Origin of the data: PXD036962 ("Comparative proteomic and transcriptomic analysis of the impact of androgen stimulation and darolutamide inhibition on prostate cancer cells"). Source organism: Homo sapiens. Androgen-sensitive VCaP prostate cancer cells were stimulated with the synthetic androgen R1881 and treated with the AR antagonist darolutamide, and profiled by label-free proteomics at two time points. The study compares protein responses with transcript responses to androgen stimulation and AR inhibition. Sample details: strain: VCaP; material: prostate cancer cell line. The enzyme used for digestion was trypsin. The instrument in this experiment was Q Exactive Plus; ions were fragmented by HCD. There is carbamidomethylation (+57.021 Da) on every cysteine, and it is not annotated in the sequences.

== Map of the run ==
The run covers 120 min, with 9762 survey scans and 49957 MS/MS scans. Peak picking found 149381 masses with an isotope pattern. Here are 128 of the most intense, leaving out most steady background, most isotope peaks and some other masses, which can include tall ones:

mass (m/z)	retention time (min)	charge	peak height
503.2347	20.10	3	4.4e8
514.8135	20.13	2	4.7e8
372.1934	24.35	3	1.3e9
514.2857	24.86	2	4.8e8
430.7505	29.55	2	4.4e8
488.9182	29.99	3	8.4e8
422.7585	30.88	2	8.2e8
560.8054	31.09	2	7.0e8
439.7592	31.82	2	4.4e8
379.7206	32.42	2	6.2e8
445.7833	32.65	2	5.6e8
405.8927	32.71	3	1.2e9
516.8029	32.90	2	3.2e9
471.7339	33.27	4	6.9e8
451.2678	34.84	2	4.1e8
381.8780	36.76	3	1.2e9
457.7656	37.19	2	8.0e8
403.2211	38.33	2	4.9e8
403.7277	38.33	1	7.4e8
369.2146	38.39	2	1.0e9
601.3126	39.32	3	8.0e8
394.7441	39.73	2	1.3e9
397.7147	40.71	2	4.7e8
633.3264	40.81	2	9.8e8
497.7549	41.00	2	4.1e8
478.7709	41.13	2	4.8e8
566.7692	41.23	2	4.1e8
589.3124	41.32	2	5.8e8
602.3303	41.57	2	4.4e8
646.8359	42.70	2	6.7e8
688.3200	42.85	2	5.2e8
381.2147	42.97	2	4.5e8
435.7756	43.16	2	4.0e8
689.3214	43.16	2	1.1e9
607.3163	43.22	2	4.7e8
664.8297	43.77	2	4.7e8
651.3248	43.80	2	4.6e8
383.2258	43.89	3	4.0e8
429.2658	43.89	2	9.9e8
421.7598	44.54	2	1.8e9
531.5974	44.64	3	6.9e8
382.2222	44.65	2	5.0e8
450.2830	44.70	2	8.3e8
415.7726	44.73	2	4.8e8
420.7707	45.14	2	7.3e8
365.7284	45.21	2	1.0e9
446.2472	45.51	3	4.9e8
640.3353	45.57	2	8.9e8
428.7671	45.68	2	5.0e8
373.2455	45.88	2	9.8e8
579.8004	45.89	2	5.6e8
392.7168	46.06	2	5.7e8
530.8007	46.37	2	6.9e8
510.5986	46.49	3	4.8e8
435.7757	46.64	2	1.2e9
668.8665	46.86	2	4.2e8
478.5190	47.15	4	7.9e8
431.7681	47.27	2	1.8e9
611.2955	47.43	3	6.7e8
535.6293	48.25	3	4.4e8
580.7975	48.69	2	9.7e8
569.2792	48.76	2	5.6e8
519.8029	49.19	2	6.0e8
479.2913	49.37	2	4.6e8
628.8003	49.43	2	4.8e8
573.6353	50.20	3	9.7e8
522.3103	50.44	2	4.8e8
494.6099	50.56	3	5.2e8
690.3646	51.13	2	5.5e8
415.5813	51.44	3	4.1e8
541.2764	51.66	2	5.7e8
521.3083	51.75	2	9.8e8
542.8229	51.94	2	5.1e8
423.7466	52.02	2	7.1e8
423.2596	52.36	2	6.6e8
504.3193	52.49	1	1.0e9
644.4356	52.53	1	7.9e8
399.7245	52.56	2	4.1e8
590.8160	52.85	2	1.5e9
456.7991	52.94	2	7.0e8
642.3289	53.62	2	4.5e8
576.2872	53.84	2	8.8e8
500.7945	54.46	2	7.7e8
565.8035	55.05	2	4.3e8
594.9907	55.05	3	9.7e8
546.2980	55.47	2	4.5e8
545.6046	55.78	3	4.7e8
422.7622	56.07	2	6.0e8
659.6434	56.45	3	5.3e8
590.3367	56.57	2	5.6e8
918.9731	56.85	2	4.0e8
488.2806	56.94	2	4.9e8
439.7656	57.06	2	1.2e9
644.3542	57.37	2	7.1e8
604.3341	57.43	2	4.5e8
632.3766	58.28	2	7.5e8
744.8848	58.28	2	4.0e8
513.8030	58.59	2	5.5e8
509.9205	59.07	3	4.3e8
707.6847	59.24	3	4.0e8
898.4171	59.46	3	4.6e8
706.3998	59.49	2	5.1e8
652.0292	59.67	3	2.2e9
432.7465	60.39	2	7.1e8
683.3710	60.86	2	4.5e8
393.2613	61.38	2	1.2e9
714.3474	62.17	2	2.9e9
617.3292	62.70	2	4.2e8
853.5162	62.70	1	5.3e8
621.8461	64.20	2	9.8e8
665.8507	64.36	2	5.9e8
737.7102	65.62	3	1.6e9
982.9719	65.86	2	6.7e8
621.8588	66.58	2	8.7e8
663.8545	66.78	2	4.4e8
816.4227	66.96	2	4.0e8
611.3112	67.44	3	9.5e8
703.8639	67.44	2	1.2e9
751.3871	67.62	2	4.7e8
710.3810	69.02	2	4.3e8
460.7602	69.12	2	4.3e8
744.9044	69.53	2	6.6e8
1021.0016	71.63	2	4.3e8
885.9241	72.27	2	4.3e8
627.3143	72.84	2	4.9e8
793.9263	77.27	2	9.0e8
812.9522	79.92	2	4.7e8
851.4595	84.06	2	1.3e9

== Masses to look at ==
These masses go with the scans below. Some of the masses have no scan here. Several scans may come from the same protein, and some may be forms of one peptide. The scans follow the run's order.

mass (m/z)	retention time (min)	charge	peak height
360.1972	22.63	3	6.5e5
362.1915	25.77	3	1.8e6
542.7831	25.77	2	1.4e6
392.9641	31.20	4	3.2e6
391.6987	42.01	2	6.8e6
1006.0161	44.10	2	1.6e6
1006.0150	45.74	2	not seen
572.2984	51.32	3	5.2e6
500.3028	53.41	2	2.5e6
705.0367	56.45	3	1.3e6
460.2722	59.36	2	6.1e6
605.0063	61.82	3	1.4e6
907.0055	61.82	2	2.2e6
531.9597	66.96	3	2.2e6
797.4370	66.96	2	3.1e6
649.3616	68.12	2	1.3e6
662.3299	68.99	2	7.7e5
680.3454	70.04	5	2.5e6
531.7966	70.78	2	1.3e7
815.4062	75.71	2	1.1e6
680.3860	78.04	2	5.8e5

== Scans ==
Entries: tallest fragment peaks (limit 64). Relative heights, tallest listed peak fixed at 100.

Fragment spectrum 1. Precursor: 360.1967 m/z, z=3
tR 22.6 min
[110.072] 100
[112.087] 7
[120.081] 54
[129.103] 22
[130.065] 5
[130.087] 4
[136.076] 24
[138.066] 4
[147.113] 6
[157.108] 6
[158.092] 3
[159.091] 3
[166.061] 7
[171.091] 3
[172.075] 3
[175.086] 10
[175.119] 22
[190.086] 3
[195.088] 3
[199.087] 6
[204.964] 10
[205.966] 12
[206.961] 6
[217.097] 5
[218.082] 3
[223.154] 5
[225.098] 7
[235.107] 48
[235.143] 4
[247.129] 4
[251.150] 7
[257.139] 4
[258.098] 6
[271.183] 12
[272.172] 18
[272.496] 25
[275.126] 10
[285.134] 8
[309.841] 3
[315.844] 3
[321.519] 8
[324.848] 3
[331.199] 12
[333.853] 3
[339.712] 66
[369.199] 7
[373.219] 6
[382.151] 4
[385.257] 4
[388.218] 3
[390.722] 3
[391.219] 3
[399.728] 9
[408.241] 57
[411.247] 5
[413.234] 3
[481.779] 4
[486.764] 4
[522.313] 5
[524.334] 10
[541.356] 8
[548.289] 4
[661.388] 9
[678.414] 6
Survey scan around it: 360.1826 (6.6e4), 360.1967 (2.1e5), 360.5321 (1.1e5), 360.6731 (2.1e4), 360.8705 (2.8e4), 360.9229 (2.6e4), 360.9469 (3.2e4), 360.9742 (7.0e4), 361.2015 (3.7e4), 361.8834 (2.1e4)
Assignment: DFHHLRPR isolated at M+1
Confidence in the match: high, 99%
Assigned peaks:
[110.072] 100 "imm H"
[112.087] 7 "imm R-17"
[120.081] 54 "imm F"
[129.103] 22 "?"
[130.065] 5 "?"
[130.087] 4 "?"
[136.076] 24 "?"
[138.066] 4 "?"
[147.113] 6 "?"
[157.108] 6 "y1-18"
[158.092] 3 "y1-17"
[159.091] 3 "?"
[166.061] 7 "?"
[171.091] 3 "?"
[172.075] 3 "?"
[175.086] 10 "?"
[175.119] 22 "y1"
[190.086] 3 "?"
[195.088] 3 "?"
[199.087] 6 "?"
[204.964] 10 "?"
[205.966] 12 "?"
[206.961] 6 "?"
[217.097] 5 "?"
[218.082] 3 "?"
[223.154] 5 "HL-28 internal"
[225.098] 7 "?"
[235.107] 48 "a2"
[235.143] 4 "?"
[247.129] 4 "HH-28 internal"
[251.150] 7 "HL internal"
[257.139] 4 "FH-28 internal"
[258.098] 6 "?"
[271.183] 12 "y4^2"
[272.172] 18 "y2"
[272.496] 25 "y6^3"
[275.126] 10 "HH internal"
[285.134] 8 "FH internal"
[309.841] 3 "?"
[315.844] 3 "?"
[321.519] 8 "y7^3"
[324.848] 3 "?"
[331.199] 12 "y5-17^2"
[333.853] 3 "?"
[339.712] 66 "y5^2"
[369.199] 7 "?"
[373.219] 6 "?"
[382.151] 4 "b3-18"
[385.257] 4 "?"
[388.218] 3 "?"
[390.722] 3 "?"
[391.219] 3 "?"
[399.728] 9 "y6-17^2"
[408.241] 57 "y6^2"
[411.247] 5 "y3-17"
[413.234] 3 "?"
[481.779] 4 "y7^2"
[486.764] 4 "?"
[522.313] 5 "?"
[524.334] 10 "y4-17"
[541.356] 8 "y4"
[548.289] 4 "?"
[661.388] 9 "y5-17"
[678.414] 6 "y5"

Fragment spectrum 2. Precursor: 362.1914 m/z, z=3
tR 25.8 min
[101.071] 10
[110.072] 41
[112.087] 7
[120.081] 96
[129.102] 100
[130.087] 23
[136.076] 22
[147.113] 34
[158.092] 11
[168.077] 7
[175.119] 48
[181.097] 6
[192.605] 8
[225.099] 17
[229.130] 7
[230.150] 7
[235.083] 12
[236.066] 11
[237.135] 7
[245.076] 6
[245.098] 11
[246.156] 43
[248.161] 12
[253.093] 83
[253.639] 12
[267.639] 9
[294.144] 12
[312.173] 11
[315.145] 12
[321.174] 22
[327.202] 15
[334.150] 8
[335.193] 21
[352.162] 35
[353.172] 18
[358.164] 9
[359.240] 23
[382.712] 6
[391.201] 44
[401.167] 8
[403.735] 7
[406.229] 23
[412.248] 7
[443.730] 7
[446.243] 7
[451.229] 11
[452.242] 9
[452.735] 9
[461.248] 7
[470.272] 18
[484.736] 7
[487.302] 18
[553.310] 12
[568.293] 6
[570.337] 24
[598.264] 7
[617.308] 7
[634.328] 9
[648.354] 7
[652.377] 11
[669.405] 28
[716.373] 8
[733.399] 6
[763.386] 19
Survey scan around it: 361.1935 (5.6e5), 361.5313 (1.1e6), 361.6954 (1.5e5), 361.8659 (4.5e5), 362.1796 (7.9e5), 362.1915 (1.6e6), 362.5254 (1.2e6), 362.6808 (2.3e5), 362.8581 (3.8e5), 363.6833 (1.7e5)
Assignment: VDHVM[+15.9949]QLAR
Confidence in the match: high, 99%
Assigned peaks:
[101.071] 10 "imm Q"
[110.072] 41 "imm H"
[112.087] 7 "imm R-17"
[120.081] 96 "?"
[129.102] 100 "?"
[130.087] 23 "?"
[136.076] 22 "?"
[147.113] 34 "?"
[158.092] 11 "y1-17"
[168.077] 7 "?"
[175.119] 48 "y1"
[181.097] 6 "?"
[192.605] 8 "?"
[225.099] 17 "?"
[229.130] 7 "y2-17"
[230.150] 7 "?"
[235.083] 12 "?"
[236.066] 11 "?"
[237.135] 7 "?"
[245.076] 6 "?"
[245.098] 11 "?"
[246.156] 43 "y2"
[248.161] 12 "?"
[253.093] 83 "?"
[253.639] 12 "?"
[267.639] 9 "?"
[294.144] 12 "?"
[312.173] 11 "?"
[315.145] 12 "?"
[321.174] 22 "?"
[327.202] 15 "?"
[334.150] 8 "b3-18"
[335.193] 21 "?"
[352.162] 35 "b3"
[353.172] 18 "?"
[358.164] 9 "?"
[359.240] 23 "y3"
[382.712] 6 "?"
[391.201] 44 "?"
[401.167] 8 "?"
[403.735] 7 "?"
[406.229] 23 "?"
[412.248] 7 "?"
[443.730] 7 "?"
[446.243] 7 "?"
[451.229] 11 "b4"
[452.242] 9 "?"
[452.735] 9 "?"
[461.248] 7 "?"
[470.272] 18 "y4-17"
[484.736] 7 "y8-17^2"
[487.302] 18 "y4"
[553.310] 12 "?"
[568.293] 6 "?"
[570.337] 24 "y5-64"
[598.264] 7 "b5"
[617.308] 7 "y5-17"
[634.328] 9 "y5"
[648.354] 7 "?"
[652.377] 11 "?"
[669.405] 28 "y6-64"
[716.373] 8 "y6-17"
[733.399] 6 "y6"
[763.386] 19 "?"

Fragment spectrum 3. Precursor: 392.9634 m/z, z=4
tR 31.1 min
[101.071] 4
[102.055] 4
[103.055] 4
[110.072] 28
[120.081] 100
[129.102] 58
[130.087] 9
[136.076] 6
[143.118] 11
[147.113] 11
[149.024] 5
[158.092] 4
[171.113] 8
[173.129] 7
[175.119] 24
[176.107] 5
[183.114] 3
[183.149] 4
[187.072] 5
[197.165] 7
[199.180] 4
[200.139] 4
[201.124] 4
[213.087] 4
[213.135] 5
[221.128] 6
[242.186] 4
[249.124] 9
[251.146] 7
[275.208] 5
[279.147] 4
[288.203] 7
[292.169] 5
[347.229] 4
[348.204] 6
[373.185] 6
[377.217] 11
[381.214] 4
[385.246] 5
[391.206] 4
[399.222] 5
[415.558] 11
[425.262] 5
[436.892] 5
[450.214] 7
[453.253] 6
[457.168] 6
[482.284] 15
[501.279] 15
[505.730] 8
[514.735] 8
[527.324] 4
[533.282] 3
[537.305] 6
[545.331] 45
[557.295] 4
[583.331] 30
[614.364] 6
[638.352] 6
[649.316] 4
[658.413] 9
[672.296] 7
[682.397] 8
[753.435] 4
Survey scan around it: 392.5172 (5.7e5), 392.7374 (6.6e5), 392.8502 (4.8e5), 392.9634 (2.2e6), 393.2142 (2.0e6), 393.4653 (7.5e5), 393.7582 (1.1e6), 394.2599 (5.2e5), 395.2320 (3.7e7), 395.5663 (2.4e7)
Assignment: PIHQGPDAAVTGHIR
Confidence in the match: high, 99%
Assigned peaks:
[101.071] 4 "imm Q"
[102.055] 4 "?"
[103.055] 4 "?"
[110.072] 28 "imm H"
[120.081] 100 "?"
[129.102] 58 "?"
[130.087] 9 "?"
[136.076] 6 "?"
[143.118] 11 "?"
[147.113] 11 "?"
[149.024] 5 "?"
[158.092] 4 "y1-17"
[171.113] 8 "?"
[173.129] 7 "?"
[175.119] 24 "y1"
[176.107] 5 "?"
[183.114] 3 "?"
[183.149] 4 "a2"
[187.072] 5 "?"
[197.165] 7 "?"
[199.180] 4 "?"
[200.139] 4 "?"
[201.124] 4 "?"
[213.087] 4 "?"
[213.135] 5 "y3^2"
[221.128] 6 "?"
[242.186] 4 "?"
[249.124] 9 "?"
[251.146] 7 "?"
[275.208] 5 "?"
[279.147] 4 "?"
[288.203] 7 "y2"
[292.169] 5 "y5^2"
[347.229] 4 "?"
[348.204] 6 "b3"
[373.185] 6 "b7^2"
[377.217] 11 "?"
[381.214] 4 "?"
[385.246] 5 "?"
[391.206] 4 "?"
[399.222] 5 "?"
[415.558] 11 "?"
[425.262] 5 "y3"
[436.892] 5 "?"
[450.214] 7 "?"
[453.253] 6 "?"
[457.168] 6 "?"
[482.284] 15 "y4"
[501.279] 15 "?"
[505.730] 8 "?"
[514.735] 8 "?"
[527.324] 4 "?"
[533.282] 3 "b5"
[537.305] 6 "?"
[545.331] 45 "?"
[557.295] 4 "?"
[583.331] 30 "y5"
[614.364] 6 "?"
[638.352] 6 "?"
[649.316] 4 "?"
[658.413] 9 "?"
[672.296] 7 "?"
[682.397] 8 "y6"
[753.435] 4 "y7"

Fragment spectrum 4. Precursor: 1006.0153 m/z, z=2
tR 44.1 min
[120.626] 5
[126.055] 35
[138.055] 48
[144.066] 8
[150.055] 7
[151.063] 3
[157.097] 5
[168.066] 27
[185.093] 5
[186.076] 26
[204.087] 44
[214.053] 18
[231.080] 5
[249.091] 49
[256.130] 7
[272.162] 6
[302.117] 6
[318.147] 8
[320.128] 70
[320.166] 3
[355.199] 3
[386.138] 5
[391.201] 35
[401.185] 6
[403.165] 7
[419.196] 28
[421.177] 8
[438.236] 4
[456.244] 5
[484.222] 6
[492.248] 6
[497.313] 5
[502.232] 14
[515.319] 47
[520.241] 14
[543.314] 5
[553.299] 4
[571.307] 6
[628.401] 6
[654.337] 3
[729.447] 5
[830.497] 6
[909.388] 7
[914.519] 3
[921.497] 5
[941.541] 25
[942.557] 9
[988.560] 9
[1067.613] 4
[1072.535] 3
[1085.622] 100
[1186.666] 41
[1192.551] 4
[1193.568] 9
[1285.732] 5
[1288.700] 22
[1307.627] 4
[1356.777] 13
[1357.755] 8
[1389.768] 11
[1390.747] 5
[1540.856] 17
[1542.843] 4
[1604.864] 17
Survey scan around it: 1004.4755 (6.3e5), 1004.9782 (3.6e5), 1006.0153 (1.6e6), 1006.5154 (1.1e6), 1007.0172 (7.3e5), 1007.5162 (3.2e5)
Assignment: TM[+15.9949]AVTPGTTTLPATVK with O-linked sugar of composition HexNAc2 (+406.159 Da) (unlocalised)
Confidence in the match: fairly high, 90%
Assigned peaks:
[120.626] 5 "?"
[126.055] 35 "?"
[138.055] 48 "ox HexNAc fragment"
[144.066] 8 "ox HexNAc fragment"
[150.055] 7 "?"
[151.063] 3 "?"
[157.097] 5 "?"
[168.066] 27 "ox HexNAc-2H2O"
[185.093] 5 "b2-64"
[186.076] 26 "ox HexNAc-H2O"
[204.087] 44 "ox HexNAc"
[214.053] 18 "?"
[231.080] 5 "b2-18"
[249.091] 49 "b2"
[256.130] 7 "b3-64"
[272.162] 6 "AVT internal"
[302.117] 6 "b3-18"
[318.147] 8 "M[+15.9949]AV internal"
[320.128] 70 "b3"
[320.166] 3 "?"
[355.199] 3 "b4-64"
[386.138] 5 "?"
[391.201] 35 "a4"
[401.185] 6 "b4-18"
[403.165] 7 "?"
[419.196] 28 "b4"
[421.177] 8 "?"
[438.236] 4 "?"
[456.244] 5 "b5-64"
[484.222] 6 "?"
[492.248] 6 "a5"
[497.313] 5 "y5-18"
[502.232] 14 "b5-18"
[515.319] 47 "y5"
[520.241] 14 "b5"
[543.314] 5 "y11^2"
[553.299] 4 "b6-64"
[571.307] 6 "PGTTTL internal"
[628.401] 6 "y6"
[654.337] 3 "?"
[729.447] 5 "y7"
[830.497] 6 "y8"
[909.388] 7 "?"
[914.519] 3 "y9-17"
[921.497] 5 "?"
[941.541] 25 "?"
[942.557] 9 "?"
[988.560] 9 "y10"
[1067.613] 4 "y11-18"
[1072.535] 3 "b11-18"
[1085.622] 100 "y11"
[1186.666] 41 "y12"
[1192.551] 4 "?"
[1193.568] 9 "?"
[1285.732] 5 "y13"
[1288.700] 22 "?"
[1307.627] 4 "?"
[1356.777] 13 "y14"
[1357.755] 8 "?"
[1389.768] 11 "?"
[1390.747] 5 "?"
[1540.856] 17 "?"
[1542.843] 4 "?"
[1604.864] 17 "Y0"

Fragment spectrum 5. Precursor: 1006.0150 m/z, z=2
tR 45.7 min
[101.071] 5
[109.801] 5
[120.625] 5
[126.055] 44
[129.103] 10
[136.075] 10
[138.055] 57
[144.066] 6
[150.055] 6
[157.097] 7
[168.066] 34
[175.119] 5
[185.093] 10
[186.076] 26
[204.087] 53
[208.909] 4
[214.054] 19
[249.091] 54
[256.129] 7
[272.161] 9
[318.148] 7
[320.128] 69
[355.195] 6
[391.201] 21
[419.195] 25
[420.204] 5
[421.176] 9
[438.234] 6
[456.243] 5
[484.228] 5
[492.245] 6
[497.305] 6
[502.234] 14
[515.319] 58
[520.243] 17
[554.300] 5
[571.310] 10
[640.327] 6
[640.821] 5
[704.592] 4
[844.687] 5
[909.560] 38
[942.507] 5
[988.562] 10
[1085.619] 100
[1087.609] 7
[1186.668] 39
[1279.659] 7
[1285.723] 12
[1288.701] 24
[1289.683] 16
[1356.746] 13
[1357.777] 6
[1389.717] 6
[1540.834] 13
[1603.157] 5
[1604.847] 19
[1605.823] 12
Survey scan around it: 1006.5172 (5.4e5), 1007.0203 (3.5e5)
Assignment: TM[+15.9949]AVTPGTTTLPATVK, carrying O-linked sugar of composition HexNAc2 (+406.159 Da) at an undetermined site
Confidence in the match: fairly high, 90%
Assigned peaks:
[101.071] 5 "?"
[109.801] 5 "?"
[120.625] 5 "?"
[126.055] 44 "?"
[129.103] 10 "y1-18"
[136.075] 10 "?"
[138.055] 57 "ox HexNAc fragment"
[144.066] 6 "ox HexNAc fragment"
[150.055] 6 "?"
[157.097] 7 "?"
[168.066] 34 "ox HexNAc-2H2O"
[175.119] 5 "?"
[185.093] 10 "b2-64"
[186.076] 26 "ox HexNAc-H2O"
[204.087] 53 "ox HexNAc"
[208.909] 4 "?"
[214.054] 19 "?"
[249.091] 54 "b2"
[256.129] 7 "b3-64"
[272.161] 9 "AVT internal"
[318.148] 7 "M[+15.9949]AV internal"
[320.128] 69 "b3"
[355.195] 6 "b4-64"
[391.201] 21 "a4"
[419.195] 25 "b4"
[420.204] 5 "?"
[421.176] 9 "?"
[438.234] 6 "?"
[456.243] 5 "b5-64"
[484.228] 5 "?"
[492.245] 6 "a5"
[497.305] 6 "y5-18"
[502.234] 14 "b5-18"
[515.319] 58 "y5"
[520.243] 17 "b5"
[554.300] 5 "?"
[571.310] 10 "PGTTTL internal"
[640.327] 6 "?"
[640.821] 5 "?"
[704.592] 4 "?"
[844.687] 5 "?"
[909.560] 38 "?"
[942.507] 5 "?"
[988.562] 10 "y10"
[1085.619] 100 "y11"
[1087.609] 7 "?"
[1186.668] 39 "y12"
[1279.659] 7 "?"
[1285.723] 12 "?"
[1288.701] 24 "?"
[1289.683] 16 "?"
[1356.746] 13 "?"
[1357.777] 6 "?"
[1389.717] 6 "?"
[1540.834] 13 "?"
[1603.157] 5 "?"
[1604.847] 19 "Y0"
[1605.823] 12 "?"

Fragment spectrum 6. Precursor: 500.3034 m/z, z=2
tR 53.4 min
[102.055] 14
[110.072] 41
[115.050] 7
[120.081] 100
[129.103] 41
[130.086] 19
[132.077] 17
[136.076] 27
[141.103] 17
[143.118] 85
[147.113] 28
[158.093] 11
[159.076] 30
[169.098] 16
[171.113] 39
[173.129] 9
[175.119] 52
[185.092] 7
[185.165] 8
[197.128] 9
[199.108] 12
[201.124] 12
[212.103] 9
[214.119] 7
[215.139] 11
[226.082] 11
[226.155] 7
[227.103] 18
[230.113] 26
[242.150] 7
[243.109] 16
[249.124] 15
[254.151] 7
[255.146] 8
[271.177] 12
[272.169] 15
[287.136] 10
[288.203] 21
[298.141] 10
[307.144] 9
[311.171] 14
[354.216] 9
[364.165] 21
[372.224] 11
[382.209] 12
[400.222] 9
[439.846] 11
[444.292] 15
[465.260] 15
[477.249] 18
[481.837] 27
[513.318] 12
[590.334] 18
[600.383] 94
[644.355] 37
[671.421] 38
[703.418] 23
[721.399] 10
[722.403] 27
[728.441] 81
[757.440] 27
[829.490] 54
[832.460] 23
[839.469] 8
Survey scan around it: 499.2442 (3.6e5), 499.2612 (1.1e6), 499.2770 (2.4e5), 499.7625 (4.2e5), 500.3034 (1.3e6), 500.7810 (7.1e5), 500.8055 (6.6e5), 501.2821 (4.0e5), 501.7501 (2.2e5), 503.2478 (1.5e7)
Assignment: GLTGAVGGVIR
Confidence in the match: high, 99%
Assigned peaks:
[102.055] 14 "?"
[110.072] 41 "?"
[115.050] 7 "?"
[120.081] 100 "?"
[129.103] 41 "?"
[130.086] 19 "?"
[132.077] 17 "?"
[136.076] 27 "?"
[141.103] 17 "?"
[143.118] 85 "a2"
[147.113] 28 "?"
[158.093] 11 "y1-17"
[159.076] 30 "?"
[169.098] 16 "?"
[171.113] 39 "b2"
[173.129] 9 "?"
[175.119] 52 "y1"
[185.092] 7 "?"
[185.165] 8 "?"
[197.128] 9 "?"
[199.108] 12 "?"
[201.124] 12 "?"
[212.103] 9 "TGA-18 internal"
[214.119] 7 "VGG internal"
[215.139] 11 "?"
[226.082] 11 "?"
[226.155] 7 "?"
[227.103] 18 "?"
[230.113] 26 "TGA internal"
[242.150] 7 "?"
[243.109] 16 "?"
[249.124] 15 "?"
[254.151] 7 "b3-18"
[255.146] 8 "?"
[271.177] 12 "y2-17"
[272.169] 15 "?"
[287.136] 10 "?"
[288.203] 21 "y2"
[298.141] 10 "?"
[307.144] 9 "?"
[311.171] 14 "b4-18"
[354.216] 9 "?"
[364.165] 21 "?"
[372.224] 11 "a5"
[382.209] 12 "b5-18"
[400.222] 9 "b5"
[439.846] 11 "?"
[444.292] 15 "y4"
[465.260] 15 "?"
[477.249] 18 "?"
[481.837] 27 "?"
[513.318] 12 "?"
[590.334] 18 "?"
[600.383] 94 "y6"
[644.355] 37 "?"
[671.421] 38 "y7"
[703.418] 23 "?"
[721.399] 10 "?"
[722.403] 27 "?"
[728.441] 81 "y8"
[757.440] 27 "?"
[829.490] 54 "y9"
[832.460] 23 "?"
[839.469] 8 "?"

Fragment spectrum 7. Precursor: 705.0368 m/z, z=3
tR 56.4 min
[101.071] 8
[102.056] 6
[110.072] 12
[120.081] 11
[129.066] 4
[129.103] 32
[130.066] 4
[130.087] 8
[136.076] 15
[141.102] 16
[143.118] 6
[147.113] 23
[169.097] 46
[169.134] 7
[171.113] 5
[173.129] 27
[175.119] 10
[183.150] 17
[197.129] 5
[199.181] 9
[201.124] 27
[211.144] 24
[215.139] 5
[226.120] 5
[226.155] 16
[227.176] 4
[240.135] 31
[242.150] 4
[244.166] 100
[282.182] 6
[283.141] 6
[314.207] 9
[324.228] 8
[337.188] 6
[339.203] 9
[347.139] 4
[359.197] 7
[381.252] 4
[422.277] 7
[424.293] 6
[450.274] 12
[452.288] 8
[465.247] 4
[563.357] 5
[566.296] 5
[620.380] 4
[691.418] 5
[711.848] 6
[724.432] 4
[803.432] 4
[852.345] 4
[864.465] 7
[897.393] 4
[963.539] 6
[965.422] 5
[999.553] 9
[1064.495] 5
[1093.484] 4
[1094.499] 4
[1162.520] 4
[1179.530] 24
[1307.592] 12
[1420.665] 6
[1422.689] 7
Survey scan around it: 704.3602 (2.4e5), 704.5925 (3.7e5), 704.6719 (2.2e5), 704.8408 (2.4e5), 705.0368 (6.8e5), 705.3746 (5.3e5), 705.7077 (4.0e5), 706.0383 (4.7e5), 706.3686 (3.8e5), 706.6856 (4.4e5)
Assignment: PAAPLIGAPANSEDTHLVDPK
Confidence in the match: high, 99%
Assigned peaks:
[101.071] 8 "GA-28 internal"
[102.056] 6 "imm E"
[110.072] 12 "imm H"
[120.081] 11 "?"
[129.066] 4 "GA internal"
[129.103] 32 "y1-18"
[130.066] 4 "?"
[130.087] 8 "y1-17"
[136.076] 15 "?"
[141.102] 16 "a2"
[143.118] 6 "IG-28 internal"
[147.113] 23 "y1"
[169.097] 46 "b2"
[169.134] 7 "?"
[171.113] 5 "IG internal"
[173.129] 27 "?"
[175.119] 10 "?"
[183.150] 17 "PL-28 internal"
[197.129] 5 "?"
[199.181] 9 "LI-28 internal"
[201.124] 27 "?"
[211.144] 24 "PL internal"
[215.139] 5 "?"
[226.120] 5 "GAP internal"
[226.155] 16 "y2-18"
[227.176] 4 "LI internal"
[240.135] 31 "b3"
[242.150] 4 "IGA internal"
[244.166] 100 "y2"
[282.182] 6 "APL internal"
[283.141] 6 "PAN internal"
[314.207] 9 "?"
[324.228] 8 "PLI internal"
[337.188] 6 "b4"
[339.203] 9 "IGAP internal"
[347.139] 4 "?"
[359.197] 7 "y3"
[381.252] 4 "PLIG internal"
[422.277] 7 "a5"
[424.293] 6 "?"
[450.274] 12 "b5"
[452.288] 8 "PLIGA internal"
[465.247] 4 "HLVD internal"
[563.357] 5 "b6"
[566.296] 5 "?"
[620.380] 4 "b7"
[691.418] 5 "b8"
[711.848] 6 "y13^2"
[724.432] 4 "?"
[803.432] 4 "?"
[852.345] 4 "?"
[864.465] 7 "?"
[897.393] 4 "?"
[963.539] 6 "?"
[965.422] 5 "?"
[999.553] 9 "?"
[1064.495] 5 "?"
[1093.484] 4 "?"
[1094.499] 4 "?"
[1162.520] 4 "?"
[1179.530] 24 "?"
[1307.592] 12 "?"
[1420.665] 6 "?"
[1422.689] 7 "y13"

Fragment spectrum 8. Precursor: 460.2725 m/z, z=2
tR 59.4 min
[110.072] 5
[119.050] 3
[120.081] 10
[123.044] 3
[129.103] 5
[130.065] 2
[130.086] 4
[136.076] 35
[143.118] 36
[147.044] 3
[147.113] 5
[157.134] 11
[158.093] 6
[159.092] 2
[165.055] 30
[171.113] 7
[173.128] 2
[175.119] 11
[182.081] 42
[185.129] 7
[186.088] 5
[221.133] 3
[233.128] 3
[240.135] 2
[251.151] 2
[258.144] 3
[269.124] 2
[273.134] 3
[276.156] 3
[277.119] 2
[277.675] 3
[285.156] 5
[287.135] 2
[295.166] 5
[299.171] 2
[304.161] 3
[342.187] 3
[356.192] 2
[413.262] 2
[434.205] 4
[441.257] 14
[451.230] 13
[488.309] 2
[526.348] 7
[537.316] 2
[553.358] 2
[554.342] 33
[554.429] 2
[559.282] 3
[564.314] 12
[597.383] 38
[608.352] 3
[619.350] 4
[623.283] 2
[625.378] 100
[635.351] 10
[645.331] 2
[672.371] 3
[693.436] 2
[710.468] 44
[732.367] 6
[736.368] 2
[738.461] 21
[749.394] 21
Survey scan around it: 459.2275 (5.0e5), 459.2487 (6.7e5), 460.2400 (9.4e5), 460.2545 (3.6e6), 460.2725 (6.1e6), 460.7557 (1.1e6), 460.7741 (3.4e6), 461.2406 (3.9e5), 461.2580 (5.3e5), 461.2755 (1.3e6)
Assignment: RNAVLAIY
Confidence in the match: fairly high, 95%
Assigned peaks:
[110.072] 5 "?"
[119.050] 3 "?"
[120.081] 10 "?"
[123.044] 3 "?"
[129.103] 5 "?"
[130.065] 2 "?"
[130.086] 4 "?"
[136.076] 35 "imm Y"
[143.118] 36 "AV-28 internal"
[147.044] 3 "?"
[147.113] 5 "?"
[157.134] 11 "LA-28 internal"
[158.093] 6 "NA-28 internal"
[159.092] 2 "?"
[165.055] 30 "?"
[171.113] 7 "AV internal"
[173.128] 2 "?"
[175.119] 11 "?"
[182.081] 42 "y1"
[185.129] 7 "LA internal"
[186.088] 5 "NA internal"
[221.133] 3 "b4^2"
[233.128] 3 "?"
[240.135] 2 "?"
[251.151] 2 "?"
[258.144] 3 "?"
[269.124] 2 "?"
[273.134] 3 "?"
[276.156] 3 "?"
[277.119] 2 "?"
[277.675] 3 "b5^2"
[285.156] 5 "NAV internal"
[287.135] 2 "?"
[295.166] 5 "y2"
[299.171] 2 "?"
[304.161] 3 "?"
[342.187] 3 "b3"
[356.192] 2 "?"
[413.262] 2 "a4"
[434.205] 4 "?"
[441.257] 14 "b4"
[451.230] 13 "?"
[488.309] 2 "?"
[526.348] 7 "a5"
[537.316] 2 "b5-17"
[553.358] 2 "?"
[554.342] 33 "b5"
[554.429] 2 "?"
[559.282] 3 "?"
[564.314] 12 "?"
[597.383] 38 "a6"
[608.352] 3 "b6-17"
[619.350] 4 "?"
[623.283] 2 "?"
[625.378] 100 "b6"
[635.351] 10 "?"
[645.331] 2 "?"
[672.371] 3 "?"
[693.436] 2 "?"
[710.468] 44 "a7"
[732.367] 6 "?"
[736.368] 2 "?"
[738.461] 21 "b7"
[749.394] 21 "?"

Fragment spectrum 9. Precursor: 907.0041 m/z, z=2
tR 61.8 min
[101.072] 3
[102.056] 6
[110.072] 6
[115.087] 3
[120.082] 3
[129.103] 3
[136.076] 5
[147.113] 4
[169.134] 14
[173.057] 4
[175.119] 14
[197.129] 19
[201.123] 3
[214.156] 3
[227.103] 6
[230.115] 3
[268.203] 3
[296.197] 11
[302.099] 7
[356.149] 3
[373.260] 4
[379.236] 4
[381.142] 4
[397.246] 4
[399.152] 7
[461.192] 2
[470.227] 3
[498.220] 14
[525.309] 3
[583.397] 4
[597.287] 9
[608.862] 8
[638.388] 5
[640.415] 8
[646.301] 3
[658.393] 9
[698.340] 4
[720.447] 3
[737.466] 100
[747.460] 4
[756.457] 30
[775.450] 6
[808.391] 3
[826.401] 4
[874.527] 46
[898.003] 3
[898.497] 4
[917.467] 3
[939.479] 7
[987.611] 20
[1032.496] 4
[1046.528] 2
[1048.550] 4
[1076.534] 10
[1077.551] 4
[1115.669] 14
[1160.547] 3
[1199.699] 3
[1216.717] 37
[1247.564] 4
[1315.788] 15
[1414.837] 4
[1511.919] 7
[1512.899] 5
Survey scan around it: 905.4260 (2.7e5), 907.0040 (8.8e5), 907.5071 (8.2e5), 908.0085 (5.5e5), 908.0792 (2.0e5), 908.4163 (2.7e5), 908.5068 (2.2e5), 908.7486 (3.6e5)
Assignment: DGEPVVTQLHPGPIVVR
Confidence in the match: high, 99%
Assigned peaks:
[101.072] 3 "imm Q"
[102.056] 6 "imm E"
[110.072] 6 "imm H"
[115.087] 3 "?"
[120.082] 3 "?"
[129.103] 3 "?"
[136.076] 5 "?"
[147.113] 4 "?"
[169.134] 14 "PV-28 internal"
[173.057] 4 "b2"
[175.119] 14 "y1"
[197.129] 19 "PV internal"
[201.123] 3 "VT internal"
[214.156] 3 "?"
[227.103] 6 "EP internal"
[230.115] 3 "TQ internal"
[268.203] 3 "?"
[296.197] 11 "PVV internal"
[302.099] 7 "b3"
[356.149] 3 "?"
[373.260] 4 "y3"
[379.236] 4 "?"
[381.142] 4 "b4-18"
[397.246] 4 "PVVT internal"
[399.152] 7 "b4"
[461.192] 2 "?"
[470.227] 3 "a5"
[498.220] 14 "b5"
[525.309] 3 "?"
[583.397] 4 "y5"
[597.287] 9 "b6"
[608.862] 8 "y11^2"
[638.388] 5 "PVVTQL internal"
[640.415] 8 "y6"
[646.301] 3 "?"
[658.393] 9 "y12^2"
[698.340] 4 "b7"
[720.447] 3 "y7-17"
[737.466] 100 "y7"
[747.460] 4 "y14-18^2"
[756.457] 30 "y14^2"
[775.450] 6 "?"
[808.391] 3 "b8-18"
[826.401] 4 "b8"
[874.527] 46 "y8"
[898.003] 3 "precursor-18^2"
[898.497] 4 "precursor-17^2"
[917.467] 3 "?"
[939.479] 7 "b9"
[987.611] 20 "y9"
[1032.496] 4 "?"
[1046.528] 2 "?"
[1048.550] 4 "a10"
[1076.534] 10 "b10"
[1077.551] 4 "?"
[1115.669] 14 "y10"
[1160.547] 3 "?"
[1199.699] 3 "y11-17"
[1216.717] 37 "y11"
[1247.564] 4 "?"
[1315.788] 15 "y12"
[1414.837] 4 "?"
[1511.919] 7 "y14"
[1512.899] 5 "?"

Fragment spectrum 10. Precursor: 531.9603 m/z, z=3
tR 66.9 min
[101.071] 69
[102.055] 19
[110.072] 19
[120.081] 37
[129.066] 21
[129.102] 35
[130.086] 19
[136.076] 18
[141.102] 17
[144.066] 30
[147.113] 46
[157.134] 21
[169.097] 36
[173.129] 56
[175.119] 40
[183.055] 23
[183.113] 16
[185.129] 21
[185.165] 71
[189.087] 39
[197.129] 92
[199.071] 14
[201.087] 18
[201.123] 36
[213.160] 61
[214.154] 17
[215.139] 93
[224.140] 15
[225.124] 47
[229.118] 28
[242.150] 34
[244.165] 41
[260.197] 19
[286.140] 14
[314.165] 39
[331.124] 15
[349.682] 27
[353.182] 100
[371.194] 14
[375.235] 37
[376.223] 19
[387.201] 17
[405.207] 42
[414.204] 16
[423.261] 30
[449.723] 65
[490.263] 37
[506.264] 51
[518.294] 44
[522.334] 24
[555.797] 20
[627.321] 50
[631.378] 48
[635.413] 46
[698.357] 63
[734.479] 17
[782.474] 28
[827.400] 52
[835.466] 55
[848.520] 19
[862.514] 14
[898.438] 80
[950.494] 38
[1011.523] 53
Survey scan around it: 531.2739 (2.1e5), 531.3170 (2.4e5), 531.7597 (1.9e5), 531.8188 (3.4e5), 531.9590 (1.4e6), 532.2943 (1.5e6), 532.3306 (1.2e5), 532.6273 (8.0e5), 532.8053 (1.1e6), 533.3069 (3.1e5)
Assignment: ELQLVLAEAHDSLR
Confidence in the match: high, 99%
Assigned peaks:
[101.071] 69 "imm Q"
[102.055] 19 "a1"
[110.072] 19 "imm H"
[120.081] 37 "?"
[129.066] 21 "?"
[129.102] 35 "?"
[130.086] 19 "?"
[136.076] 18 "?"
[141.102] 17 "?"
[144.066] 30 "?"
[147.113] 46 "?"
[157.134] 21 "LA-28 internal"
[169.097] 36 "?"
[173.129] 56 "SL-28 internal"
[175.119] 40 "y1"
[183.055] 23 "?"
[183.113] 16 "SL-18 internal"
[185.129] 21 "LA internal"
[185.165] 71 "LV-28 internal"
[189.087] 39 "?"
[197.129] 92 "?"
[199.071] 14 "?"
[201.087] 18 "AE internal"
[201.123] 36 "SL internal"
[213.160] 61 "LV internal"
[214.154] 17 "LQ-28 internal"
[215.139] 93 "a2"
[224.140] 15 "?"
[225.124] 47 "b2-18"
[229.118] 28 "?"
[242.150] 34 "LQ internal"
[244.165] 41 "?"
[260.197] 19 "?"
[286.140] 14 "?"
[314.165] 39 "y5^2"
[331.124] 15 "?"
[349.682] 27 "y6^2"
[353.182] 100 "b3-18"
[371.194] 14 "b3"
[375.235] 37 "y3"
[376.223] 19 "?"
[387.201] 17 "?"
[405.207] 42 "?"
[414.204] 16 "y7^2"
[423.261] 30 "?"
[449.723] 65 "y8^2"
[490.263] 37 "y4"
[506.264] 51 "y9^2"
[518.294] 44 "?"
[522.334] 24 "?"
[555.797] 20 "y10^2"
[627.321] 50 "y5"
[631.378] 48 "?"
[635.413] 46 "?"
[698.357] 63 "y6"
[734.479] 17 "?"
[782.474] 28 "?"
[827.400] 52 "y7"
[835.466] 55 "?"
[848.520] 19 "?"
[862.514] 14 "?"
[898.438] 80 "y8"
[950.494] 38 "?"
[1011.523] 53 "y9"

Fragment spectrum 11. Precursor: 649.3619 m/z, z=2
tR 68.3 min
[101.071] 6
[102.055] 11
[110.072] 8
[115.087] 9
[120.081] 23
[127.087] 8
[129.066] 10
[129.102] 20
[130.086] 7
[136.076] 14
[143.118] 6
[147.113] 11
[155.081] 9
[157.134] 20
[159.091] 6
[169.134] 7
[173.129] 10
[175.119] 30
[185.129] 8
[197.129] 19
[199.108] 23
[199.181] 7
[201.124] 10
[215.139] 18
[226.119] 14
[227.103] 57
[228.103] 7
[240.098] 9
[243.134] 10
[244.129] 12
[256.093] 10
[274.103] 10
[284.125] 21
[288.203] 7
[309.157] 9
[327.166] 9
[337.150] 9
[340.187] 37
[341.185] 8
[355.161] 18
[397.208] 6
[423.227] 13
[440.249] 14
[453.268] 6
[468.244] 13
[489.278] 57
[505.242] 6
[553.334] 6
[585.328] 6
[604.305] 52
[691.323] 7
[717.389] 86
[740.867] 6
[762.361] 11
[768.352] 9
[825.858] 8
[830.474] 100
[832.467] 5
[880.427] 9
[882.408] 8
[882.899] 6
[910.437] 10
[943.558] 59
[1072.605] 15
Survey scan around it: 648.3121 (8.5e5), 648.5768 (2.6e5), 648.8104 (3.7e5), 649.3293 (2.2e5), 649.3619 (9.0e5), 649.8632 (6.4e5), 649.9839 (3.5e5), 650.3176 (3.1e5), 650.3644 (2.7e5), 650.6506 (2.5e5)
Assignment: AGPELLLDSNIR
Confidence in the match: high, 99%
Assigned peaks:
[101.071] 6 "a2"
[102.055] 11 "imm E"
[110.072] 8 "?"
[115.087] 9 "?"
[120.081] 23 "?"
[127.087] 8 "GP-28 internal"
[129.066] 10 "b2"
[129.102] 20 "?"
[130.086] 7 "?"
[136.076] 14 "?"
[143.118] 6 "?"
[147.113] 11 "?"
[155.081] 9 "GP internal"
[157.134] 20 "?"
[159.091] 6 "?"
[169.134] 7 "?"
[173.129] 10 "?"
[175.119] 30 "y1"
[185.129] 8 "?"
[197.129] 19 "?"
[199.108] 23 "PE-28 internal"
[199.181] 7 "?"
[201.124] 10 "?"
[215.139] 18 "EL-28 internal"
[226.119] 14 "b3"
[227.103] 57 "PE internal"
[228.103] 7 "?"
[240.098] 9 "?"
[243.134] 10 "EL internal"
[244.129] 12 "?"
[256.093] 10 "?"
[274.103] 10 "?"
[284.125] 21 "GPE internal"
[288.203] 7 "y2"
[309.157] 9 "?"
[327.166] 9 "a4"
[337.150] 9 "b4-18"
[340.187] 37 "PEL internal"
[341.185] 8 "?"
[355.161] 18 "b4"
[397.208] 6 "GPEL internal"
[423.227] 13 "?"
[440.249] 14 "a5"
[453.268] 6 "PELL internal"
[468.244] 13 "b5"
[489.278] 57 "y4"
[505.242] 6 "?"
[553.334] 6 "?"
[585.328] 6 "y10^2"
[604.305] 52 "y5"
[691.323] 7 "?"
[717.389] 86 "y6"
[740.867] 6 "?"
[762.361] 11 "?"
[768.352] 9 "?"
[825.858] 8 "?"
[830.474] 100 "y7"
[832.467] 5 "?"
[880.427] 9 "?"
[882.408] 8 "?"
[882.899] 6 "?"
[910.437] 10 "?"
[943.558] 59 "y8"
[1072.605] 15 "y9"

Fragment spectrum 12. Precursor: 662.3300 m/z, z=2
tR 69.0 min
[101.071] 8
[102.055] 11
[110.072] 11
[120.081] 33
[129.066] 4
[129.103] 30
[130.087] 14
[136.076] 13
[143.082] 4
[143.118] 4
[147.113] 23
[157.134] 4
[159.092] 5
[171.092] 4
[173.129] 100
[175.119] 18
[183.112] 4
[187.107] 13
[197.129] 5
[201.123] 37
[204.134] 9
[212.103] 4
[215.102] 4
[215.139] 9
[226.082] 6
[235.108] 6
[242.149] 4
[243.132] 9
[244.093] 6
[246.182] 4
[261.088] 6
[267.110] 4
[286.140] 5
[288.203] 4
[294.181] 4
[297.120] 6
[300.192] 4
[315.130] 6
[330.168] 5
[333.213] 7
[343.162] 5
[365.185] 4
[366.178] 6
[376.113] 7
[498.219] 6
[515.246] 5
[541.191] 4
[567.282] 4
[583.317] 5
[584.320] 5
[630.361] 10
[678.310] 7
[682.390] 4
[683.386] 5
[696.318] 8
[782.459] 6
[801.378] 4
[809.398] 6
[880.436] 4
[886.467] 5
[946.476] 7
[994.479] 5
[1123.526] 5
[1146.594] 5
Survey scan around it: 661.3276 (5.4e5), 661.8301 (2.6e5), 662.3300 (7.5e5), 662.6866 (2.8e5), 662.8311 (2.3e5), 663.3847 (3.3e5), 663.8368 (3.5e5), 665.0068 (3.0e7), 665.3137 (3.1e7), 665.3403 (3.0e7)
Assignment: no reliable match

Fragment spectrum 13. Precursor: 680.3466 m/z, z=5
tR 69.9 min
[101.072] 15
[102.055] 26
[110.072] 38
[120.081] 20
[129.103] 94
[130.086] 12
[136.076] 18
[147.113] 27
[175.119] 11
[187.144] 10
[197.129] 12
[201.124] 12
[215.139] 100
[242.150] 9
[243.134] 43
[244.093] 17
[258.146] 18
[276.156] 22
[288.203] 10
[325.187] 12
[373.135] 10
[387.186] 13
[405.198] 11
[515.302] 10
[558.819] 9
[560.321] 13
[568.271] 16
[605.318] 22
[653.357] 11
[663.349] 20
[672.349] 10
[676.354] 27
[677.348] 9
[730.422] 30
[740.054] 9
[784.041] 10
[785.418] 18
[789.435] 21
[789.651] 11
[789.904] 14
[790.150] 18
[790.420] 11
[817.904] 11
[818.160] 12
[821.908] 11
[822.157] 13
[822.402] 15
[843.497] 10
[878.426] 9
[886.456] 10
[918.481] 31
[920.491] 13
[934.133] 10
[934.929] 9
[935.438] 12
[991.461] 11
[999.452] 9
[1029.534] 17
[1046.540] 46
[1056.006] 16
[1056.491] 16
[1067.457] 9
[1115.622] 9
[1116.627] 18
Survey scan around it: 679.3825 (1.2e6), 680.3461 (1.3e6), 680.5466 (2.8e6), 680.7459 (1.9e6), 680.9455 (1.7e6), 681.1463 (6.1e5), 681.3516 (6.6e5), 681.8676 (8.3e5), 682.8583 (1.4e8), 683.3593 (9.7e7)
Assignment: LEDQLHDLTDLHQHETANLKQELASIEEK
Confidence in the match: fairly high, 90%
Assigned peaks:
[101.072] 15 "imm Q"
[102.055] 26 "imm E"
[110.072] 38 "imm H"
[120.081] 20 "?"
[129.103] 94 "y1-18"
[130.086] 12 "y1-17"
[136.076] 18 "?"
[147.113] 27 "y1"
[175.119] 11 "?"
[187.144] 10 "?"
[197.129] 12 "?"
[201.124] 12 "SI internal"
[215.139] 100 "a2"
[242.150] 9 "QL internal"
[243.134] 43 "b2"
[244.093] 17 "DQ internal"
[258.146] 18 "y2-18"
[276.156] 22 "y2"
[288.203] 10 "?"
[325.187] 12 "?"
[373.135] 10 "EDQ internal"
[387.186] 13 "y3-18"
[405.198] 11 "y3"
[515.302] 10 "?"
[558.819] 9 "?"
[560.321] 13 "?"
[568.271] 16 "?"
[605.318] 22 "y5"
[653.357] 11 "?"
[663.349] 20 "?"
[672.349] 10 "?"
[676.354] 27 "y6"
[677.348] 9 "?"
[730.422] 30 "?"
[740.054] 9 "y19^3"
[784.041] 10 "?"
[785.418] 18 "?"
[789.435] 21 "y7"
[789.651] 11 "?"
[789.904] 14 "?"
[790.150] 18 "?"
[790.420] 11 "?"
[817.904] 11 "?"
[818.160] 12 "?"
[821.908] 11 "?"
[822.157] 13 "?"
[822.402] 15 "?"
[843.497] 10 "?"
[878.426] 9 "?"
[886.456] 10 "?"
[918.481] 31 "y8"
[920.491] 13 "y16^2"
[934.133] 10 "?"
[934.929] 9 "?"
[935.438] 12 "?"
[991.461] 11 "?"
[999.452] 9 "?"
[1029.534] 17 "?"
[1046.540] 46 "y9"
[1056.006] 16 "b18^2"
[1056.491] 16 "?"
[1067.457] 9 "?"
[1115.622] 9 "?"
[1116.627] 18 "?"

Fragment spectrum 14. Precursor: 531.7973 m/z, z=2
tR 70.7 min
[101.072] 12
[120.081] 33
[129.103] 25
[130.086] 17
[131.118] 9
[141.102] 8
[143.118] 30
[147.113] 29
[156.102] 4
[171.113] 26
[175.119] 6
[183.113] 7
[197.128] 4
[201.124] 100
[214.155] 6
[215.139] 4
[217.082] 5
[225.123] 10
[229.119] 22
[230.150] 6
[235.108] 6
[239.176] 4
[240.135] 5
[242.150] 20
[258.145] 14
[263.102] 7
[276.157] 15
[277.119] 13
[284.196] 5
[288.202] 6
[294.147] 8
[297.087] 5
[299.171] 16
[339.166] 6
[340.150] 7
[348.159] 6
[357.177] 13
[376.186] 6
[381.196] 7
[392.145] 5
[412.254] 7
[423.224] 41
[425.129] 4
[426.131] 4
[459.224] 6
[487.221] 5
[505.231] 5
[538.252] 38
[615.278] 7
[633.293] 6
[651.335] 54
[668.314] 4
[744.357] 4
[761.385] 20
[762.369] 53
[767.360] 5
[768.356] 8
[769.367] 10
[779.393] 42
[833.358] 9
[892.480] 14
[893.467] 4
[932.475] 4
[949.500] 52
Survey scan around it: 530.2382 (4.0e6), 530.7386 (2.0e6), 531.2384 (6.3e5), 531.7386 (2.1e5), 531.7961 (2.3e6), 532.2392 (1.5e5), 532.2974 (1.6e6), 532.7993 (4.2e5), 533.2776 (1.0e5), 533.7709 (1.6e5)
Assignment: LGIQLDFEK
Confidence in the match: high, 99%
Assigned peaks:
[101.072] 12 "imm Q"
[120.081] 33 "imm F"
[129.103] 25 "y1-18"
[130.086] 17 "y1-17"
[131.118] 9 "?"
[141.102] 8 "?"
[143.118] 30 "a2"
[147.113] 29 "y1"
[156.102] 4 "?"
[171.113] 26 "b2"
[175.119] 6 "?"
[183.113] 7 "?"
[197.128] 4 "?"
[201.124] 100 "LD-28 internal"
[214.155] 6 "IQ-28 internal"
[215.139] 4 "?"
[217.082] 5 "?"
[225.123] 10 "?"
[229.119] 22 "LD internal"
[230.150] 6 "?"
[235.108] 6 "DF-28 internal"
[239.176] 4 "?"
[240.135] 5 "?"
[242.150] 20 "IQ internal"
[258.145] 14 "y2-18"
[263.102] 7 "DF internal"
[276.157] 15 "y2"
[277.119] 13 "FE internal"
[284.196] 5 "b3"
[288.202] 6 "?"
[294.147] 8 "?"
[297.087] 5 "?"
[299.171] 16 "GIQ internal"
[339.166] 6 "?"
[340.150] 7 "?"
[348.159] 6 "?"
[357.177] 13 "QLD internal"
[376.186] 6 "LDF internal"
[381.196] 7 "y6-18^2"
[392.145] 5 "DFE internal"
[412.254] 7 "b4"
[423.224] 41 "y3"
[425.129] 4 "?"
[426.131] 4 "?"
[459.224] 6 "?"
[487.221] 5 "?"
[505.231] 5 "LDFE internal"
[538.252] 38 "y4"
[615.278] 7 "?"
[633.293] 6 "?"
[651.335] 54 "y5"
[668.314] 4 "?"
[744.357] 4 "?"
[761.385] 20 "y6-18"
[762.369] 53 "y6-17"
[767.360] 5 "?"
[768.356] 8 "?"
[769.367] 10 "?"
[779.393] 42 "y6"
[833.358] 9 "?"
[892.480] 14 "y7"
[893.467] 4 "?"
[932.475] 4 "y8-17"
[949.500] 52 "y8"

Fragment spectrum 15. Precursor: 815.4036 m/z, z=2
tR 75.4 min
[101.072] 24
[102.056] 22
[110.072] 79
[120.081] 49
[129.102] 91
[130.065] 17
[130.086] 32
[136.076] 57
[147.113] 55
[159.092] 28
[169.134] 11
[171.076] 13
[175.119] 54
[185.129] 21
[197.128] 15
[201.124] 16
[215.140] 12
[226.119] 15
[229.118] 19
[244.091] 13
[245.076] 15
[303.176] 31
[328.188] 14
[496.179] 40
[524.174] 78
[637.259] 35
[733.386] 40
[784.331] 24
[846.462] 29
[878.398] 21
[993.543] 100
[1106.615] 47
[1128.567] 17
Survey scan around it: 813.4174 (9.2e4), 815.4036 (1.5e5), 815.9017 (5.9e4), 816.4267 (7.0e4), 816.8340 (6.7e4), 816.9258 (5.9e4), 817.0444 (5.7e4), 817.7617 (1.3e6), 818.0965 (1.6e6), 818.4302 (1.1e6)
Assignment: [+27.9949]-ENDHLFLSLTEQR
Confidence in the match: medium, 65%
Assigned peaks:
[101.072] 24 "imm Q"
[102.056] 22 "imm E"
[110.072] 79 "imm H"
[120.081] 49 "imm F"
[129.102] 91 "?"
[130.065] 17 "?"
[130.086] 32 "?"
[136.076] 57 "?"
[147.113] 55 "?"
[159.092] 28 "?"
[169.134] 11 "?"
[171.076] 13 "?"
[175.119] 54 "y1"
[185.129] 21 "?"
[197.128] 15 "LT-18 internal"
[201.124] 16 "LS internal"
[215.140] 12 "LT internal"
[226.119] 15 "?"
[229.118] 19 "?"
[244.091] 13 "a2"
[245.076] 15 "?"
[303.176] 31 "y2"
[328.188] 14 "?"
[496.179] 40 "a4"
[524.174] 78 "b4"
[637.259] 35 "b5"
[733.386] 40 "y6"
[784.331] 24 "b6"
[846.462] 29 "y7"
[878.398] 21 "?"
[993.543] 100 "y8"
[1106.615] 47 "y9"
[1128.567] 17 "?"

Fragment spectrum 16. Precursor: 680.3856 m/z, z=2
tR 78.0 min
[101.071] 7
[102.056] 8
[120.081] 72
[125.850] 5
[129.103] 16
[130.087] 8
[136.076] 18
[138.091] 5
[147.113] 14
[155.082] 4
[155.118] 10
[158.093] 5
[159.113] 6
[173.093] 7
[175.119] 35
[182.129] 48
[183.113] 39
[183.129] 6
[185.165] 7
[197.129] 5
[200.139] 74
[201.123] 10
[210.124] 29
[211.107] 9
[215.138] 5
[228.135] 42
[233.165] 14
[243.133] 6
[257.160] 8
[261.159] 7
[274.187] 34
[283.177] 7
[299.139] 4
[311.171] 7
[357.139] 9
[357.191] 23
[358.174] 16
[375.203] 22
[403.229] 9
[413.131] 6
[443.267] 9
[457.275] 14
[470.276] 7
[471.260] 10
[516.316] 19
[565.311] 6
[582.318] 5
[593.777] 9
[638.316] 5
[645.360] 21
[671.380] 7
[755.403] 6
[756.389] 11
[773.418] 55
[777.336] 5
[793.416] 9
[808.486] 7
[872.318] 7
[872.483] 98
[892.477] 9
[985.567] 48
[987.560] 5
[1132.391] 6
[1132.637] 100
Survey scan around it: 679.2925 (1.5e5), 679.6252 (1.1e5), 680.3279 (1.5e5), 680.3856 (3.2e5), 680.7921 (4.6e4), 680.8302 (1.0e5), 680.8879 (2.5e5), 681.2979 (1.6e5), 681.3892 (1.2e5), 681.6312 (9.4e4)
Assignment: QVFIVQELEVR
Confidence in the match: high, 99%
Assigned peaks:
[101.071] 7 "a1"
[102.056] 8 "imm E"
[120.081] 72 "imm F"
[125.850] 5 "?"
[129.103] 16 "?"
[130.087] 8 "?"
[136.076] 18 "?"
[138.091] 5 "?"
[147.113] 14 "?"
[155.082] 4 "?"
[155.118] 10 "?"
[158.093] 5 "y1-17"
[159.113] 6 "?"
[173.093] 7 "?"
[175.119] 35 "y1"
[182.129] 48 "?"
[183.113] 39 "?"
[183.129] 6 "?"
[185.165] 7 "?"
[197.129] 5 "?"
[200.139] 74 "a2"
[201.123] 10 "?"
[210.124] 29 "b2-18"
[211.107] 9 "b2-17"
[215.138] 5 "EL-28 internal"
[228.135] 42 "b2"
[233.165] 14 "FI-28 internal"
[243.133] 6 "EL internal"
[257.160] 8 "y2-17"
[261.159] 7 "FI internal"
[274.187] 34 "y2"
[283.177] 7 "?"
[299.139] 4 "?"
[311.171] 7 "?"
[357.139] 9 "?"
[357.191] 23 "b3-18"
[358.174] 16 "b3-17"
[375.203] 22 "b3"
[403.229] 9 "y3"
[413.131] 6 "?"
[443.267] 9 "?"
[457.275] 14 "?"
[470.276] 7 "b4-18"
[471.260] 10 "b4-17"
[516.316] 19 "y4"
[565.311] 6 "?"
[582.318] 5 "?"
[593.777] 9 "?"
[638.316] 5 "?"
[645.360] 21 "y5"
[671.380] 7 "precursor-18^2"
[755.403] 6 "y6-18"
[756.389] 11 "y6-17"
[773.418] 55 "y6"
[777.336] 5 "?"
[793.416] 9 "?"
[808.486] 7 "?"
[872.318] 7 "?"
[872.483] 98 "y7"
[892.477] 9 "?"
[985.567] 48 "y8"
[987.560] 5 "?"
[1132.391] 6 "?"
[1132.637] 100 "y9"

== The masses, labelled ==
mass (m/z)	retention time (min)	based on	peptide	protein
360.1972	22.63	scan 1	DFHHLRPR isolated at M+1	ATG2A
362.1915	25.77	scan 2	VDHVM[+15.9949]QLAR	ABCB10
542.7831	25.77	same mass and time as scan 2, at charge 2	VDHVM[+15.9949]QLAR	ABCB10
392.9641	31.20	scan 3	PIHQGPDAAVTGHIR	COPB1
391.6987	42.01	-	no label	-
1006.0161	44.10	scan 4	TM[+15.9949]AVTPGTTTLPATVK plus O-linked sugar of composition HexNAc2 (+406.159 Da), site not determined	HCFC1
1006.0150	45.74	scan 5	TM[+15.9949]AVTPGTTTLPATVK with O-linked sugar of composition HexNAc2 (+406.159 Da); the site is not settled	HCFC1
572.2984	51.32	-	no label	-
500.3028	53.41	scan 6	GLTGAVGGVIR	ATG2A
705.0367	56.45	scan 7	PAAPLIGAPANSEDTHLVDPK	CDKN1B
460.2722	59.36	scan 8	RNAVLAIY	COPB1
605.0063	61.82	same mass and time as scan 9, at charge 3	DGEPVVTQLHPGPIVVR	ATG2A
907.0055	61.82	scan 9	DGEPVVTQLHPGPIVVR	ATG2A
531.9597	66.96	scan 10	ELQLVLAEAHDSLR	MTCL2
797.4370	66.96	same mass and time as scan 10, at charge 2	ELQLVLAEAHDSLR	MTCL2
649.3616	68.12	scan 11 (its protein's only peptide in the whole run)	AGPELLLDSNIR	EMC3 (rests on one peptide)
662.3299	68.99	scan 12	no label	-
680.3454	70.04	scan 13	LEDQLHDLTDLHQHETANLKQELASIEEK	TMCC3
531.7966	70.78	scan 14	LGIQLDFEK	SMC1A
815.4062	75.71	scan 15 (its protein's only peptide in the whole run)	[+27.9949]-ENDHLFLSLTEQR (uncertain)	CALCOCO2, if the peptide is right (rests on one peptide)
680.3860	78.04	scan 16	QVFIVQELEVR	ATG2A

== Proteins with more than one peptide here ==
- Scans 1, 6, 9 and 16: 4 peptides of Autophagy-related protein 2 homolog A (ATG2A, Q2TAZ0). These scans cover residues 471-478, 1376-1392, 1519-1529 and 1881-1891 of its 1938 residues.
- Scans 3 and 8: 2 peptides of Coatomer subunit beta (COPB1, P53618). These scans cover residues 153-160 and 914-928 of its 953 residues.